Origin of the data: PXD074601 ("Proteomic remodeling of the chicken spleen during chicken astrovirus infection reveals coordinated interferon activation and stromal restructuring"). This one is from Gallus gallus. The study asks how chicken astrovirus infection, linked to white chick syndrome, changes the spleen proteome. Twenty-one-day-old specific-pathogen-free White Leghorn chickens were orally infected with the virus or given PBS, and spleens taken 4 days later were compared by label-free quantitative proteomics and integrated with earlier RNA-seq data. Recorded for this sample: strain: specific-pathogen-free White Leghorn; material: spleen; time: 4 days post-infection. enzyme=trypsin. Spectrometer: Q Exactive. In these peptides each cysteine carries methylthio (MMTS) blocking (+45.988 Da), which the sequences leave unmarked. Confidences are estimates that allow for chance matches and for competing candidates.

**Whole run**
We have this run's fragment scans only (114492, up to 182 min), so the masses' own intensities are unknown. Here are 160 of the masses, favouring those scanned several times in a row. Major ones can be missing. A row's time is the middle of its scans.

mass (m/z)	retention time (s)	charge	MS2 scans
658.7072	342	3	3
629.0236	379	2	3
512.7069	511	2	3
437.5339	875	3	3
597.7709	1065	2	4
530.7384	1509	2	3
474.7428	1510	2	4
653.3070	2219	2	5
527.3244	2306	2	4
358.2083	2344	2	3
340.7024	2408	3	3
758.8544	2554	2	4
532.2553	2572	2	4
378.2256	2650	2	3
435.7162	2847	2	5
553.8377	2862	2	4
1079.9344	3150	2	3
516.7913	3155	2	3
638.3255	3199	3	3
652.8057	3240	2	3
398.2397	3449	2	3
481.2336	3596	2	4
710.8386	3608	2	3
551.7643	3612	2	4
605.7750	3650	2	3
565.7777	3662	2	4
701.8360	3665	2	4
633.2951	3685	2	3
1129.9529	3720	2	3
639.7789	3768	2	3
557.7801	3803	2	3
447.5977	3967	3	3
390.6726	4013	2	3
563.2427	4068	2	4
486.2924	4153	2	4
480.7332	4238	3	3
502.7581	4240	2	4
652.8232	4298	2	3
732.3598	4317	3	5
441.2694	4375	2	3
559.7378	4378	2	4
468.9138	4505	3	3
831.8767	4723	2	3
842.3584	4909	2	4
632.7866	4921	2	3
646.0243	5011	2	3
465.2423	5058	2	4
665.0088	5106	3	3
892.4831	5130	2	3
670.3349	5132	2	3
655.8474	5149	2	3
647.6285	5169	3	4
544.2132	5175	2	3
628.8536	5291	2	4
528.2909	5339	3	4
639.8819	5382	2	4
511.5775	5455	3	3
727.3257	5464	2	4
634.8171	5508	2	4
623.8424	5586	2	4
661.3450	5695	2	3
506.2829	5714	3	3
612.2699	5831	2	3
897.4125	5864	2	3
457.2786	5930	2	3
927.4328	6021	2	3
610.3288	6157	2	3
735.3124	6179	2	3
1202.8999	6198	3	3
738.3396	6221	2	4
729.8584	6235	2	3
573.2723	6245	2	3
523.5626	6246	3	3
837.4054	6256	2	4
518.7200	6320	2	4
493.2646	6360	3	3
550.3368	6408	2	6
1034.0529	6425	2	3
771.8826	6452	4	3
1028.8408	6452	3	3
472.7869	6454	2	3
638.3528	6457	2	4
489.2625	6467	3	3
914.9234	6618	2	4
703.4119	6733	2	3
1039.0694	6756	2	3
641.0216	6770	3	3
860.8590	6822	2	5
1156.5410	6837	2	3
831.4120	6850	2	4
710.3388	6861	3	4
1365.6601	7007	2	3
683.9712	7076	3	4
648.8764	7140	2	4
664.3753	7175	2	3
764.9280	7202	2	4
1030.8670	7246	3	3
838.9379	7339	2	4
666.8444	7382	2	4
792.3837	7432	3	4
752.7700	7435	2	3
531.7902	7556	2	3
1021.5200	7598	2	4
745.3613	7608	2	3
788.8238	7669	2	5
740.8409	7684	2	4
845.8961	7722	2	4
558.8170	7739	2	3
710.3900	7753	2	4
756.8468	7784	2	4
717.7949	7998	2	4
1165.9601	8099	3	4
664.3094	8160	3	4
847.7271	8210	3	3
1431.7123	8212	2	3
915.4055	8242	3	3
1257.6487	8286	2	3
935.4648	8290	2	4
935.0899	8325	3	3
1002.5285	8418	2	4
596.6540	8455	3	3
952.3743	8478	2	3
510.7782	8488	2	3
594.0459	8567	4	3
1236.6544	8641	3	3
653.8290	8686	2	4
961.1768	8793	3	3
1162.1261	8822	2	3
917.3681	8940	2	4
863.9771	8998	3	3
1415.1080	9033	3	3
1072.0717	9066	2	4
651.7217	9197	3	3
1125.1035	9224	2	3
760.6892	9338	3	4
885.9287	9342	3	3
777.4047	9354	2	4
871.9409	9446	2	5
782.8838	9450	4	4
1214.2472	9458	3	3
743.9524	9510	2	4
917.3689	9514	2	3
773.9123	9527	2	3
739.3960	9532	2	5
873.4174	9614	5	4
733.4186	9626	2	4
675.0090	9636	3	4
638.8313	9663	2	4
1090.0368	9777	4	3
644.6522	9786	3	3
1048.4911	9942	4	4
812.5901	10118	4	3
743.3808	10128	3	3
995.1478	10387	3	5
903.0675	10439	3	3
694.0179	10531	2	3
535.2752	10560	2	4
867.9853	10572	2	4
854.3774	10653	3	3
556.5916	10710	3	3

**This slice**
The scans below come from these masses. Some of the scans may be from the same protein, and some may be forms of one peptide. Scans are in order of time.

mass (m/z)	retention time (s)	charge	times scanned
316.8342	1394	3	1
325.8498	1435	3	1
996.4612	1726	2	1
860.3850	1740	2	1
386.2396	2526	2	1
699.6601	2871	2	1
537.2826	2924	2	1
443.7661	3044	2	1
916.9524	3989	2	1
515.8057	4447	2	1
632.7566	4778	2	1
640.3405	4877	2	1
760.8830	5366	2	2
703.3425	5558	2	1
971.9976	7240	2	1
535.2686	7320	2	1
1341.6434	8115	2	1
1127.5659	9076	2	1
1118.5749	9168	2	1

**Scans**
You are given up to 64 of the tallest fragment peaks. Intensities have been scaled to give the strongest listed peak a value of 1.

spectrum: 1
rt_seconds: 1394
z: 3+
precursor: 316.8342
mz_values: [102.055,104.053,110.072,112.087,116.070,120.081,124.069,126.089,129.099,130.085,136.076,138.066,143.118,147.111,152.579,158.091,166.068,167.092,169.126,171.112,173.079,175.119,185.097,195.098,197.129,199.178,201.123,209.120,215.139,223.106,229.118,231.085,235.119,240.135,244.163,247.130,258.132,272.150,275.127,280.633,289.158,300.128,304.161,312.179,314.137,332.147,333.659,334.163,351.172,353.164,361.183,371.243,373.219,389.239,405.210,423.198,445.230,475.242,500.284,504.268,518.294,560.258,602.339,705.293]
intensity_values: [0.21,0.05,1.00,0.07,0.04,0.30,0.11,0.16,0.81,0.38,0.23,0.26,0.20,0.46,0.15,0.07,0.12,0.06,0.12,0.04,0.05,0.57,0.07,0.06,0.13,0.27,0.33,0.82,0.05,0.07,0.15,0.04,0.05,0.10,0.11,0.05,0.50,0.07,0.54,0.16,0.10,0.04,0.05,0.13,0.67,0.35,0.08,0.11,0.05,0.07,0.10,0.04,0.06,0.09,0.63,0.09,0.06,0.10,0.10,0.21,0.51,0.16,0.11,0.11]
Peptide call: HHGIDLEK - 98%
Ions assigned: 102.055 -> E immonium, 110.072 -> H immonium, 130.085 -> y1-NH3, 138.066 -> b2++, 147.111 -> y1, 247.130 -> a2, 275.127 -> b2, 280.633 -> b5++, 314.137 -> b3-H2O, 332.147 -> b3, 389.239 -> y3, 423.198 -> internal HGID, 445.230 -> b4, 504.268 -> y4, 560.258 -> b5

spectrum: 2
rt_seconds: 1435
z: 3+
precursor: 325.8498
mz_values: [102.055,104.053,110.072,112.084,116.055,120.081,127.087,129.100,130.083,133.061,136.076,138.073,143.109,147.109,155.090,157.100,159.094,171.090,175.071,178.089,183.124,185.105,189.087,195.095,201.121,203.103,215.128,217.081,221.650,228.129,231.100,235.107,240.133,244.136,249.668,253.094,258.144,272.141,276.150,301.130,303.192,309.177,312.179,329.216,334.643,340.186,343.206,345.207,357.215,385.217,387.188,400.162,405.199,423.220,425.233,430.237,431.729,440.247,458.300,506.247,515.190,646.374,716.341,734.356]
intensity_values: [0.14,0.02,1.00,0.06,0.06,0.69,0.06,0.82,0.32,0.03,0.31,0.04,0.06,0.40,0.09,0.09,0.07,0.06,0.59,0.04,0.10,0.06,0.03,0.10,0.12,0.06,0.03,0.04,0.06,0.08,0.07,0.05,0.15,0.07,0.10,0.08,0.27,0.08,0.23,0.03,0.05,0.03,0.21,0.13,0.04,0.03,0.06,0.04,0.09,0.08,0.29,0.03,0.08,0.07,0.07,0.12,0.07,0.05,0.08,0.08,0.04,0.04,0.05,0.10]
Peptide call: IKDLTEEK - 99%
Ions assigned: 102.055 -> E immonium, 203.103 -> y3++, 258.144 -> y2-H2O, 329.216 -> a3, 340.186 -> b3-NH3, 357.215 -> b3, 387.188 -> y3-H2O, 405.199 -> y3, 423.220 -> y7-NH3++, 431.729 -> y7++, 506.247 -> y4, 716.341 -> y6-H2O, 734.356 -> y6

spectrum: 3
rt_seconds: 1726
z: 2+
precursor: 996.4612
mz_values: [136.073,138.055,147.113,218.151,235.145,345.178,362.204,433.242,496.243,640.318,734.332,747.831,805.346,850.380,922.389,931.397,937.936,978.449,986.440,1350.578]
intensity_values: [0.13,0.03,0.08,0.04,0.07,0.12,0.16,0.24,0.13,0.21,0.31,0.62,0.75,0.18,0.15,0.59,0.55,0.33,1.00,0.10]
Peptide call: DRRPDNEEQPAADDYAK isolated at M+2 - 90%
Ions assigned: 147.113 -> y1, 218.151 -> y2, 496.243 -> y4, 640.318 -> b5, 747.831 -> b13++, 805.346 -> b14++, 850.380 -> y8, 922.389 -> b16++, 937.936 -> y16++, 978.449 -> y9, 986.440 -> parent-H2O++, 1350.578 -> y12

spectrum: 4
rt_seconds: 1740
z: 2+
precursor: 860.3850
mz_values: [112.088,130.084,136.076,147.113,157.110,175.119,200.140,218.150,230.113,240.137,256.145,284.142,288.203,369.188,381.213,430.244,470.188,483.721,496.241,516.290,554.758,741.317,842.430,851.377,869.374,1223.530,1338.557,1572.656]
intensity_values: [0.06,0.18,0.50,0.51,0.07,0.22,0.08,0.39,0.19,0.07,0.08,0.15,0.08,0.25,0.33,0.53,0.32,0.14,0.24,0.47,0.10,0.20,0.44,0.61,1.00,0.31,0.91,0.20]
Peptide call: RPDNEEQPAADDYAK isolated at M+1 - 99%
Ions assigned: 112.088 -> R-NH3 immonium, 130.084 -> y1-NH3, 136.076 -> Y immonium, 147.113 -> y1, 200.140 -> y2-H2O, 218.150 -> y2, 240.137 -> internal PAA, 369.188 -> b3, 381.213 -> y3, 470.188 -> internal PAADD, 483.721 -> b8++, 496.241 -> y4, 554.758 -> b10++, 741.317 -> b6, 851.377 -> parent-NH3++, 869.374 -> b7, 1223.530 -> b11, 1338.557 -> b12, 1572.656 -> b14

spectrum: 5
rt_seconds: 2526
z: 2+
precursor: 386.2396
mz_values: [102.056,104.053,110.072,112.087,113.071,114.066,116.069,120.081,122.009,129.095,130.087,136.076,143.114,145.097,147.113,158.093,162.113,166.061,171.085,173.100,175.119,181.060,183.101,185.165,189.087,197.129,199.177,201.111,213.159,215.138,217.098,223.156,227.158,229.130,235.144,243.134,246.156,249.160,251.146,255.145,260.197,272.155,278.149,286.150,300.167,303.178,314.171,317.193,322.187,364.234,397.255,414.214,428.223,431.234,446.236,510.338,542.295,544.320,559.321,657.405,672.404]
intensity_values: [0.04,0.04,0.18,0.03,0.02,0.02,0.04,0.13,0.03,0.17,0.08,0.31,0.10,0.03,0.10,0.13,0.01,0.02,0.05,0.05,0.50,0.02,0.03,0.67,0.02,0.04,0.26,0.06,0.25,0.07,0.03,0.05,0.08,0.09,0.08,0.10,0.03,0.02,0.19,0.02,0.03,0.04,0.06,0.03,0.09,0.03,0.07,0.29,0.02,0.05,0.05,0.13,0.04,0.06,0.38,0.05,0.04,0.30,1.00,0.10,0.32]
Peptide call: VLLEAAR - 50% / VLIEAAR - 50%
The sequence fits with Ile and with Leu.
Ions assigned for the leading candidate: 102.056 -> E immonium, 112.087 -> R-NH3 immonium, 158.093 -> y1-NH3, 175.119 -> y1, 185.165 -> a2, 213.159 -> b2, 215.138 -> internal LE-CO, 229.130 -> y2-NH3, 243.134 -> internal LE, 246.156 -> y2, 300.167 -> y3-NH3, 314.171 -> internal LEA, 317.193 -> y3, 428.223 -> y4-H2O, 446.236 -> y4, 542.295 -> y5-NH3, 559.321 -> y5, 672.404 -> y6

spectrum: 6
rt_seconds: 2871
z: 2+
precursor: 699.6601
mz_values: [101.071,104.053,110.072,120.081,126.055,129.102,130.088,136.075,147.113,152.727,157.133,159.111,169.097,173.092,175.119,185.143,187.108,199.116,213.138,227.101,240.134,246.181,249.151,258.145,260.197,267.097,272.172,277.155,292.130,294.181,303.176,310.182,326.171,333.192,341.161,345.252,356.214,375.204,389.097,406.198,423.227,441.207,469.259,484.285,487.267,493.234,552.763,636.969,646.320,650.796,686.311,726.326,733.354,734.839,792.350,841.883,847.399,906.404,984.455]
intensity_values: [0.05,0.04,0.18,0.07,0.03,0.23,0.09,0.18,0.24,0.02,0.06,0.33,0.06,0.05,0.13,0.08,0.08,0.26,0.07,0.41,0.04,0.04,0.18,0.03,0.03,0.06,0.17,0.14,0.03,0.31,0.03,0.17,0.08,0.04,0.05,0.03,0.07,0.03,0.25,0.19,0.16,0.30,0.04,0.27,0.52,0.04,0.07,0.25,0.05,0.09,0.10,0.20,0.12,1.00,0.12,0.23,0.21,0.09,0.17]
Peptide call: no peptide assigned

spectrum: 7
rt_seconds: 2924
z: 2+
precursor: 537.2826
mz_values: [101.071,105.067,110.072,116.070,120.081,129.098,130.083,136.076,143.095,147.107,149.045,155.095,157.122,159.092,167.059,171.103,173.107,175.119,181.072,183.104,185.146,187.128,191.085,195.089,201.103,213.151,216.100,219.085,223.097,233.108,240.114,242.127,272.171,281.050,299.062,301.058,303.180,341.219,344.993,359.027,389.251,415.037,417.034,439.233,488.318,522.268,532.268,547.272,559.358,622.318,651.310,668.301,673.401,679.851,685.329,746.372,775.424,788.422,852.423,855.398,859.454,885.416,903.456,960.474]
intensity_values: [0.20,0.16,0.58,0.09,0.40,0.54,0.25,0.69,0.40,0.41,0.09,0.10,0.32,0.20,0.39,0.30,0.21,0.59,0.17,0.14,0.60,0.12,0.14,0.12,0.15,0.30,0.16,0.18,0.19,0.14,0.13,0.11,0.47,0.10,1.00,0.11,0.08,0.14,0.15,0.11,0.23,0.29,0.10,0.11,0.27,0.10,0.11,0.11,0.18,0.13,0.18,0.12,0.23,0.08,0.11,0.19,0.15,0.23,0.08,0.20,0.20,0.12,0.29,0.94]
Peptide call: IGDDNAVTLR - 99%
Ions assigned: 175.119 -> y1, 389.251 -> y3, 488.318 -> y4, 559.358 -> y5, 673.401 -> y6, 788.422 -> y7, 903.456 -> y8, 960.474 -> y9

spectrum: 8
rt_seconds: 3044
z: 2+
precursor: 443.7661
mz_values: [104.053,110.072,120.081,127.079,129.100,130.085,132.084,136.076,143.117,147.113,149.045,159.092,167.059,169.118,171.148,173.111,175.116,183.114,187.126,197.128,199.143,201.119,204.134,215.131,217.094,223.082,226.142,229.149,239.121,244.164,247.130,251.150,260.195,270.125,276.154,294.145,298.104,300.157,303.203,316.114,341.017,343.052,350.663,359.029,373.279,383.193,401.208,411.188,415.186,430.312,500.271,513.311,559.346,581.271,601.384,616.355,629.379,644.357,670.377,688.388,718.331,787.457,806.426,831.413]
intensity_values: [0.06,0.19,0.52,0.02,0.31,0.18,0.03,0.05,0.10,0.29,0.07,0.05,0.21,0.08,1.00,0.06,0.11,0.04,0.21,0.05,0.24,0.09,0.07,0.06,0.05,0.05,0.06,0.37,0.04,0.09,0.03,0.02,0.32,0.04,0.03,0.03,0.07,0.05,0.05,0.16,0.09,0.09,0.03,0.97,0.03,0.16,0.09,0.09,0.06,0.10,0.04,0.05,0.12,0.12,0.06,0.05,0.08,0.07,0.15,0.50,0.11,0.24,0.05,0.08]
Peptide call: VVEEGILK - 99%
Ions assigned: 130.085 -> y1-NH3, 147.113 -> y1, 171.148 -> a2, 199.143 -> b2, 260.195 -> y2, 298.104 -> internal EEG-H2O, 300.157 -> internal EGI, 316.114 -> internal EEG, 373.279 -> y3, 559.346 -> y5, 670.377 -> y6-H2O, 688.388 -> y6, 787.457 -> y7

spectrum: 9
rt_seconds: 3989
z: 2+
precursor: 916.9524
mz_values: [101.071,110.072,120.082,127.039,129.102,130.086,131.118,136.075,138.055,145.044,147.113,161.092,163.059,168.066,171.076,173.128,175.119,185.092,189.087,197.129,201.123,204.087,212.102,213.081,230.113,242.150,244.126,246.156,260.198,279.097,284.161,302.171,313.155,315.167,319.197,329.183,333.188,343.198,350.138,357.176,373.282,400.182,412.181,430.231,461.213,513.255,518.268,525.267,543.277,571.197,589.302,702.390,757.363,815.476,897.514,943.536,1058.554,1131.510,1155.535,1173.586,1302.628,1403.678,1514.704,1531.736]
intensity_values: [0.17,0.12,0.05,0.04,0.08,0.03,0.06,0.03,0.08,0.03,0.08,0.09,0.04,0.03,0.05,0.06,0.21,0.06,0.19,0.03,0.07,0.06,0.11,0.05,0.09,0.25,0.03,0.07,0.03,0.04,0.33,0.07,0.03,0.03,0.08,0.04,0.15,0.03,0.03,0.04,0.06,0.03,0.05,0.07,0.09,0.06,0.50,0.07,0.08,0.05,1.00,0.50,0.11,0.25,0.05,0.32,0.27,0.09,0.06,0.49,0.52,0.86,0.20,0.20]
Peptide call: TSIQTEDDQLIAGQSAR - 99%
Ions assigned: 101.071 -> Q immonium, 161.092 -> a2, 171.076 -> b2-H2O, 173.128 -> internal SI-CO, 175.119 -> y1, 189.087 -> b2, 201.123 -> internal SI, 212.102 -> internal QT-H2O, 230.113 -> internal QT, 242.150 -> internal IQ, 246.156 -> y2, 284.161 -> b3-H2O, 302.171 -> b3, 329.183 -> internal SIQ, 333.188 -> y3, 343.198 -> internal IQT, 357.176 -> internal DQL, 430.231 -> b4, 518.268 -> y5, 589.302 -> y6, 702.390 -> y7, 757.363 -> y14-H2O++, 815.476 -> y8, 943.536 -> y9, 1058.554 -> y10, 1131.510 -> b10, 1173.586 -> y11, 1302.628 -> y12, 1403.678 -> y13, 1514.704 -> y14-NH3, 1531.736 -> y14

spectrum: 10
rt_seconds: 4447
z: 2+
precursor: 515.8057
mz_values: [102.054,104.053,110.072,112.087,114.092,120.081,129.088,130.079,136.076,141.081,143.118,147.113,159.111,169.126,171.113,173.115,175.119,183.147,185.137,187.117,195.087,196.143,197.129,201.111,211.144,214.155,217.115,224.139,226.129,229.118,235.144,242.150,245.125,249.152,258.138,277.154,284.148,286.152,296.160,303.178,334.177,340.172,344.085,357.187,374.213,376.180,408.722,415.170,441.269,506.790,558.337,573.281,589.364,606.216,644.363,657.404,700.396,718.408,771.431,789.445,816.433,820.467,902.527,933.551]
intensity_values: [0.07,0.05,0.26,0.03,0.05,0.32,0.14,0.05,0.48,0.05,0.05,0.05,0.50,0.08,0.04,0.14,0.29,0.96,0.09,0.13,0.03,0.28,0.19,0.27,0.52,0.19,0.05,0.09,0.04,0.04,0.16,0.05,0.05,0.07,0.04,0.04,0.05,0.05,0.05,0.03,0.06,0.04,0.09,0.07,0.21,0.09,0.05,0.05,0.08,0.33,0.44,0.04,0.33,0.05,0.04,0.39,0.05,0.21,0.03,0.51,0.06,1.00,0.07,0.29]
Peptide call: LPYSPKVAR - 50%
Ions assigned: 112.087 -> R-NH3 immonium, 136.076 -> Y immonium, 175.119 -> y1, 183.147 -> a2, 211.144 -> b2, 657.404 -> y6, 820.467 -> y7

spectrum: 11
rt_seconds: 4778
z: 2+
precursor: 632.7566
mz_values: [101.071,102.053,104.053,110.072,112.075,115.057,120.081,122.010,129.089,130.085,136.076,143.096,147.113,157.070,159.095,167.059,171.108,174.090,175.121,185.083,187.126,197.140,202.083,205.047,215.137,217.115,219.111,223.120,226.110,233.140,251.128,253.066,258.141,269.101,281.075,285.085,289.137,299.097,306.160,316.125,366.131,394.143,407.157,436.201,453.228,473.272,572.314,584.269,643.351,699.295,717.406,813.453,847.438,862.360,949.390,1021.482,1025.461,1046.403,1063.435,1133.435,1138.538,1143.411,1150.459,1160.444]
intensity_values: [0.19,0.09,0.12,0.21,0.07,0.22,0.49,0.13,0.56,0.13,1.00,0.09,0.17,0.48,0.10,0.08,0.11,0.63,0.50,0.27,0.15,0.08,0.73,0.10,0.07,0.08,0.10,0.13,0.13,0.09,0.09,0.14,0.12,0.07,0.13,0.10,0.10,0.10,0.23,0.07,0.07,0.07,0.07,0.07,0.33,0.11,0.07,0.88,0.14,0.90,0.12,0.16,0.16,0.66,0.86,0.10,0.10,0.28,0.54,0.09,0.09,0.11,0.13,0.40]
Peptide call: NSNSYDMFMR - 99%
Ions assigned: 104.053 -> M immonium, 120.081 -> F immonium, 136.076 -> Y immonium, 174.090 -> a2, 175.121 -> y1, 202.083 -> b2, 299.097 -> b3-NH3, 306.160 -> y2, 316.125 -> b3, 366.131 -> internal SYD, 394.143 -> internal DMF, 436.201 -> y3-NH3, 453.228 -> y3, 584.269 -> y4, 699.295 -> y5, 862.360 -> y6, 949.390 -> y7, 1046.403 -> y8-NH3, 1063.435 -> y8, 1133.435 -> y9-NH3, 1150.459 -> y9

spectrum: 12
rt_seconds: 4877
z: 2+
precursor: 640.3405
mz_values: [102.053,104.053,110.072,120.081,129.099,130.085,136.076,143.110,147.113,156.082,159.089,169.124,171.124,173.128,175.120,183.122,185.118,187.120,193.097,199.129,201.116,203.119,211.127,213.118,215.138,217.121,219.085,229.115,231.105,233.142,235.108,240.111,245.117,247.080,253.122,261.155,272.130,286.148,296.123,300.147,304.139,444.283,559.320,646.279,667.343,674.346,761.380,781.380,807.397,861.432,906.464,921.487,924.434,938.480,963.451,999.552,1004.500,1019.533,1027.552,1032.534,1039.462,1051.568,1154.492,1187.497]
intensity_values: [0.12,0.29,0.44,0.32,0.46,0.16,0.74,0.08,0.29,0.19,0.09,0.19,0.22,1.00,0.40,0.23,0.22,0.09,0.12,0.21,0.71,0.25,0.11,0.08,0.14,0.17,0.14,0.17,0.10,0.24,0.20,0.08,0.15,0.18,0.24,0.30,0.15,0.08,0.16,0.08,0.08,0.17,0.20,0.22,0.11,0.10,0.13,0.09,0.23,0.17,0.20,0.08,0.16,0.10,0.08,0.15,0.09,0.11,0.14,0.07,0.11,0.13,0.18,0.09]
Peptide call: no confident match

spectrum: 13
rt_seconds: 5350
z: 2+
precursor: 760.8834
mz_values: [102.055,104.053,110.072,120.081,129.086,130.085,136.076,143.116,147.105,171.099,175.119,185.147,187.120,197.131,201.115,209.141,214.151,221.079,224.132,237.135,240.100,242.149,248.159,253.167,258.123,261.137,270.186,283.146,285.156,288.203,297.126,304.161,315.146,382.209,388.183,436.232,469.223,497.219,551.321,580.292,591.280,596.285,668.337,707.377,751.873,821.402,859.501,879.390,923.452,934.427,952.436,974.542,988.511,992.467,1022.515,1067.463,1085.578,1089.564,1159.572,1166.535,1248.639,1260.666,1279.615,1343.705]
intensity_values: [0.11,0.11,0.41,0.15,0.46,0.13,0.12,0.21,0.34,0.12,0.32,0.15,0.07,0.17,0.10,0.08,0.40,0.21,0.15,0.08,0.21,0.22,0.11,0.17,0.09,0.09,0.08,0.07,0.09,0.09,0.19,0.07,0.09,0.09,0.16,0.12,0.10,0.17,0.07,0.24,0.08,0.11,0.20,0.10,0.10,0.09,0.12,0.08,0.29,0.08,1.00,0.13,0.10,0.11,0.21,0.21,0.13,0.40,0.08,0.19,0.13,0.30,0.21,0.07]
Peptide call: QIIVDPSTFSEER - 99%
Ions assigned: 102.055 -> E immonium, 120.081 -> F immonium, 175.119 -> y1, 242.149 -> b2, 304.161 -> y2, 551.321 -> b5-H2O, 751.873 -> parent-H2O++, 934.427 -> y8-H2O, 952.436 -> y8, 1067.463 -> y9, 1166.535 -> y10, 1279.615 -> y11

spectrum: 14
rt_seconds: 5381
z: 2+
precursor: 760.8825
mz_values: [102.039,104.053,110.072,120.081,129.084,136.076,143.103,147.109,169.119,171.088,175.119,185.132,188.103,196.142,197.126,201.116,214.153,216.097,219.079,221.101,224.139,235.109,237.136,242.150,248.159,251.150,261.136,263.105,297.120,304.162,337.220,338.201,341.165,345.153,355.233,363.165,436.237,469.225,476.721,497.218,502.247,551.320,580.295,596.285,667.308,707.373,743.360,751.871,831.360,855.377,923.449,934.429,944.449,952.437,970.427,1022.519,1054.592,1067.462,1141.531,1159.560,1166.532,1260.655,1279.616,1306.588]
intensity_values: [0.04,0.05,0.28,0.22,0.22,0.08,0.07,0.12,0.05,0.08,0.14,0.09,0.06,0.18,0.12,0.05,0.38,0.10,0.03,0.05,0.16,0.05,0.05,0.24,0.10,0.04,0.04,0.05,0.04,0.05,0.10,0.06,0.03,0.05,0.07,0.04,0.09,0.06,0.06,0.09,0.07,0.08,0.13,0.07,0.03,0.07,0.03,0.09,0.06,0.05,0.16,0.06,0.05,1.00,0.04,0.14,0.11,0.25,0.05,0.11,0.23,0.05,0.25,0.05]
Same precursor as scan 13. Recurring here: that scan's b2, y1, y2, y8, y9, y10 and y11.
Peptide call: QIIVDPSTFSEER - 99%
Ions assigned: 120.081 -> F immonium, 175.119 -> y1, 214.153 -> a2, 224.139 -> b2-H2O, 235.109 -> internal FS, 242.150 -> b2, 304.162 -> y2, 337.220 -> b3-H2O, 355.233 -> b3, 476.721 -> y8++, 551.320 -> b5-H2O, 667.308 -> y5, 751.871 -> parent-H2O++, 855.377 -> y7, 934.429 -> y8-H2O, 952.437 -> y8, 1067.462 -> y9, 1166.532 -> y10, 1279.616 -> y11

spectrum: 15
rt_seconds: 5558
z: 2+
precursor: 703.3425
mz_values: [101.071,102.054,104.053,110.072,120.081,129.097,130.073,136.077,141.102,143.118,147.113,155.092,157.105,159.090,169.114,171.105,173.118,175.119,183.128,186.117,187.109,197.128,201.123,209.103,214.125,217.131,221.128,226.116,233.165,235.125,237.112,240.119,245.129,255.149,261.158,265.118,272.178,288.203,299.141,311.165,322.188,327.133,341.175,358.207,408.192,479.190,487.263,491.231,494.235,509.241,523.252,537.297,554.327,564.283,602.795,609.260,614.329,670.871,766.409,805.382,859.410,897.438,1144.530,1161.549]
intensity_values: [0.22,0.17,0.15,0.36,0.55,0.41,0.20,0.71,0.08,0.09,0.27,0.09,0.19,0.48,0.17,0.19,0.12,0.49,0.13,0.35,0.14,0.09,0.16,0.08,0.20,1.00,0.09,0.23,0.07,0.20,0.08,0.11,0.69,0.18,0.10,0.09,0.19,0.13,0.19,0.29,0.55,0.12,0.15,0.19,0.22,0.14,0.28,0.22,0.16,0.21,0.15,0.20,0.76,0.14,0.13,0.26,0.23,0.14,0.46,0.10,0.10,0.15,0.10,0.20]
Peptide call: PFYTMPDPVNPK - 98%
Ions assigned: 104.053 -> M immonium, 120.081 -> F immonium, 136.077 -> Y immonium, 147.113 -> y1, 197.128 -> internal PV, 217.131 -> a2, 245.129 -> b2, 265.118 -> internal YT, 358.207 -> y3, 408.192 -> b3, 491.231 -> b4-H2O, 509.241 -> b4, 523.252 -> internal PDPVN, 537.297 -> y5-NH3, 554.327 -> y5, 766.409 -> y7, 897.438 -> y8, 1144.530 -> b10-H2O, 1161.549 -> y10

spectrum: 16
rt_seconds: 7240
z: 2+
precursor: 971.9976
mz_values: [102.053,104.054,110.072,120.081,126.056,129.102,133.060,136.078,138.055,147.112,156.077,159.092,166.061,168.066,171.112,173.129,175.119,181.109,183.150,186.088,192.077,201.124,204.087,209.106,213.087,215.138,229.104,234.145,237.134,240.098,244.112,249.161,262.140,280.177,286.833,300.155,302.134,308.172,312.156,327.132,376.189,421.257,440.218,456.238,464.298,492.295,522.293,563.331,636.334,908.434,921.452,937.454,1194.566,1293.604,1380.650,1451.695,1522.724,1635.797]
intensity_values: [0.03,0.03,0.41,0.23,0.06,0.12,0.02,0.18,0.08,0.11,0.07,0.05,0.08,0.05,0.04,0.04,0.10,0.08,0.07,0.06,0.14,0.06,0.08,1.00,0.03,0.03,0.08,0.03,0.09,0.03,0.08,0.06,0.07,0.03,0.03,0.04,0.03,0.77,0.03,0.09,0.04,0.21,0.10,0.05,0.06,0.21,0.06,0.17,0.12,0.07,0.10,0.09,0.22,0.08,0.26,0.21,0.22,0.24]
Peptide call: AHVLAASVEQATENFLDK - 99%
Ions assigned: 110.072 -> H immonium, 120.081 -> F immonium, 129.102 -> y1-H2O, 147.112 -> y1, 181.109 -> a2, 209.106 -> b2, 237.134 -> internal HV, 262.140 -> y2, 280.177 -> a3, 302.134 -> internal ATE, 308.172 -> b3, 376.189 -> internal FLD, 421.257 -> b4, 464.298 -> a5, 492.295 -> b5, 522.293 -> y4, 563.331 -> b6, 636.334 -> y5, 937.454 -> y8, 1194.566 -> y10, 1380.650 -> y12, 1451.695 -> y13, 1522.724 -> y14, 1635.797 -> y15

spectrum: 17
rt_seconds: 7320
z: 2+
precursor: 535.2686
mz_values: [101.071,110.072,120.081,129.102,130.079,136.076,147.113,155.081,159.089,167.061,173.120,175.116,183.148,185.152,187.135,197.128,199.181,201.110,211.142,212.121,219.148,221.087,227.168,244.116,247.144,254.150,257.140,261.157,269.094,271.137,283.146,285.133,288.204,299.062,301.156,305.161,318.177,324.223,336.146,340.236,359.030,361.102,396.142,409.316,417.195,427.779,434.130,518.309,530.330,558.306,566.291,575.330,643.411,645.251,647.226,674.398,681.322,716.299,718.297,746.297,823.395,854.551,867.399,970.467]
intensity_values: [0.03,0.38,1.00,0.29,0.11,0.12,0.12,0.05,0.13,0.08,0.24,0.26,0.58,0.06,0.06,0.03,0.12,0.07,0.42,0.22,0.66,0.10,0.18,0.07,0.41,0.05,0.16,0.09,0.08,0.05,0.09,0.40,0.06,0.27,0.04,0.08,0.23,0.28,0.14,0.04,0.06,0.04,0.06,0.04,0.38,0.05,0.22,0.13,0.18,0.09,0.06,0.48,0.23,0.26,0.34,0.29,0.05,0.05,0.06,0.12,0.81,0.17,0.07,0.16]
Peptide call: VFCVGPVFR - 99%
Ions assigned: 120.081 -> F immonium, 219.148 -> a2, 247.144 -> b2, 254.150 -> internal VGP, 305.161 -> y2-NH3, 396.142 -> b3, 518.309 -> y4, 558.306 -> y5-NH3, 575.330 -> y5, 674.398 -> y6, 823.395 -> y7, 970.467 -> y8

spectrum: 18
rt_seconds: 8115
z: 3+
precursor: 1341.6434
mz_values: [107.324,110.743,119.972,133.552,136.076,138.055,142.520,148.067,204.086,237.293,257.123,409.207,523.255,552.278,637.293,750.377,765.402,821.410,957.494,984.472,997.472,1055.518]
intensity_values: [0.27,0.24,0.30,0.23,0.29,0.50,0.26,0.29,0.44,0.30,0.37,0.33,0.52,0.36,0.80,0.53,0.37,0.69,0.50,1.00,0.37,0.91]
Peptide call: QLQQAVTGISNAAQATASDDAAQQQGGGGELAYALNNFDK isolated at M+1 - 50%
Ions assigned: 136.076 -> Y immonium, 257.123 -> internal QQ, 409.207 -> y3, 523.255 -> y4, 552.278 -> b5-NH3, 637.293 -> y5, 750.377 -> y6, 821.410 -> y7, 984.472 -> y8, 1055.518 -> y9

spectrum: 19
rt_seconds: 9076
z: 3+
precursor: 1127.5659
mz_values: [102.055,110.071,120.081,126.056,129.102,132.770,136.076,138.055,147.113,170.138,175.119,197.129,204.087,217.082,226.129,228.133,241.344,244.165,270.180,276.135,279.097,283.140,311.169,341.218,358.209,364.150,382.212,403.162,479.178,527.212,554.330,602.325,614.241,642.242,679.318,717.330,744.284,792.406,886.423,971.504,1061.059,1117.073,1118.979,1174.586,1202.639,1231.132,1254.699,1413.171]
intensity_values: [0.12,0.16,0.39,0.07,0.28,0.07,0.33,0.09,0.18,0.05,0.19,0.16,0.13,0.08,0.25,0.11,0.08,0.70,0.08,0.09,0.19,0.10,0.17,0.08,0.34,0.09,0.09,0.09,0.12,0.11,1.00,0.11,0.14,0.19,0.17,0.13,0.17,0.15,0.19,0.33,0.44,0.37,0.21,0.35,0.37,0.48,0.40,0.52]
Peptide call: YDTDFYILDKYPLAVRPFYTMPDPVNPK isolated at M+2 - 90%
Ions assigned: 120.081 -> F immonium, 129.102 -> y1-H2O, 136.076 -> Y immonium, 147.113 -> y1, 197.129 -> internal PV, 217.082 -> internal DT, 244.165 -> y2, 279.097 -> b2, 311.169 -> internal PVN, 358.209 -> y3, 364.150 -> internal TDF, 479.178 -> internal DTDF, 527.212 -> internal TDFY, 554.330 -> y5, 614.241 -> a5, 642.242 -> b5, 971.504 -> y17++, 1174.586 -> y20++, 1231.132 -> y21++, 1413.171 -> b23++

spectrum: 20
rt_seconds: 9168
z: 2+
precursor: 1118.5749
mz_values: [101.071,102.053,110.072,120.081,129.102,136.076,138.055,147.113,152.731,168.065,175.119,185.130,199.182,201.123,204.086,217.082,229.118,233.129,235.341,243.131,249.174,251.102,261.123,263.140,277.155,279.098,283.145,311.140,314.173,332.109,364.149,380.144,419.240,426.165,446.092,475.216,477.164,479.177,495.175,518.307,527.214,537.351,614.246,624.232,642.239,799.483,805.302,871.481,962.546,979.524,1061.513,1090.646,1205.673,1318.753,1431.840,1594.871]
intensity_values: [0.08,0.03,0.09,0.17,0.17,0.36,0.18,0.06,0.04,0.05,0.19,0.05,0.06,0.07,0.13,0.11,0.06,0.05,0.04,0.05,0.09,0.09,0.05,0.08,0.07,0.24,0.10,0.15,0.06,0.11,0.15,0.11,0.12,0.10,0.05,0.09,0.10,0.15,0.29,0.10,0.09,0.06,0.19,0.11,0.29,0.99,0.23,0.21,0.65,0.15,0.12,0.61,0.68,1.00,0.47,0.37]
Peptide call: YDTDFYILDKYPLAVRPF - 99%
Ions assigned: 120.081 -> F immonium, 136.076 -> Y immonium, 185.130 -> internal LA, 201.123 -> internal LD-CO, 217.082 -> internal DT, 229.118 -> internal LD, 233.129 -> internal YP-CO, 251.102 -> a2, 261.123 -> internal YP, 263.140 -> y2, 277.155 -> internal YI, 279.098 -> b2, 283.145 -> internal FY-CO, 311.140 -> internal FY, 332.109 -> internal DTD, 364.149 -> internal TDF, 380.144 -> b3, 419.240 -> y3, 426.165 -> internal DFY, 477.164 -> b4-H2O, 479.177 -> internal DTDF, 495.175 -> b4, 518.307 -> y4, 527.214 -> internal TDFY, 537.351 -> internal PLAVR, 614.246 -> a5, 624.232 -> b5-H2O, 642.239 -> b5, 799.483 -> y7, 805.302 -> b6, 871.481 -> y14++, 962.546 -> y8, 979.524 -> y16++, 1090.646 -> y9, 1205.673 -> y10, 1318.753 -> y11, 1431.840 -> y12

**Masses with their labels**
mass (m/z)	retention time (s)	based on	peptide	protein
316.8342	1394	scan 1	HHGIDLEK	DARS
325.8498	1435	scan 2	IKDLTEEK	DARS
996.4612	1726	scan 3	DRRPDNEEQPAADDYAK isolated at M+2	DARS
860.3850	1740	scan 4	RPDNEEQPAADDYAK isolated at M+1	DARS
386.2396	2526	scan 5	VLLEAAR (I or L uncertain)	CTNNA1
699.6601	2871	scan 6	unknown	-
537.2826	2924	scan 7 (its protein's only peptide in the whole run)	IGDDNAVTLR	ITGA2B (rests on one peptide)
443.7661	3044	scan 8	VVEEGILK	CTNNA1
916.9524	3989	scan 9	TSIQTEDDQLIAGQSAR	CTNNA1
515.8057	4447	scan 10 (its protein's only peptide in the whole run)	LPYSPKVAR (only a guess)	MYO16, if the peptide is right (rests on one peptide)
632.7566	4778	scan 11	NSNSYDMFMR	DARS
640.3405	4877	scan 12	unknown	-
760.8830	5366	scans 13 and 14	QIIVDPSTFSEER	CTNNA1
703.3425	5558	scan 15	PFYTMPDPVNPK	DARS
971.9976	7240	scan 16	AHVLAASVEQATENFLDK	CTNNA1
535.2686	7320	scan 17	VFCVGPVFR	DARS
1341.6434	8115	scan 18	QLQQAVTGISNAAQATASDDAAQQQGGGGELAYALNNFDK isolated at M+1 (uncertain)	CTNNA1, if the peptide is right
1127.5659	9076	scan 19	YDTDFYILDKYPLAVRPFYTMPDPVNPK isolated at M+2	DARS
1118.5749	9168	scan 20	YDTDFYILDKYPLAVRPF	DARS

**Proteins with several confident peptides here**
- Scans 1, 2, 3, 4, 11, 15, 17, 19 and 20: 9 peptides of Aspartate--tRNA ligase, cytoplasmic (DARS, Q5ZJQ6). These scans cover residues 12-28, 50-57, 267-275, 386-423 and 446-453 of its 503 residues.
- Scans 5, 8, 9, 13, 14 and 16: 5 peptides of Catenin alpha-1 (CTNNA1, A0A8V0XTR4). These scans cover residues 58-75, 156-163, 287-299, 402-408 and 653-669 of its 844 residues. Scan 18 may belong here too.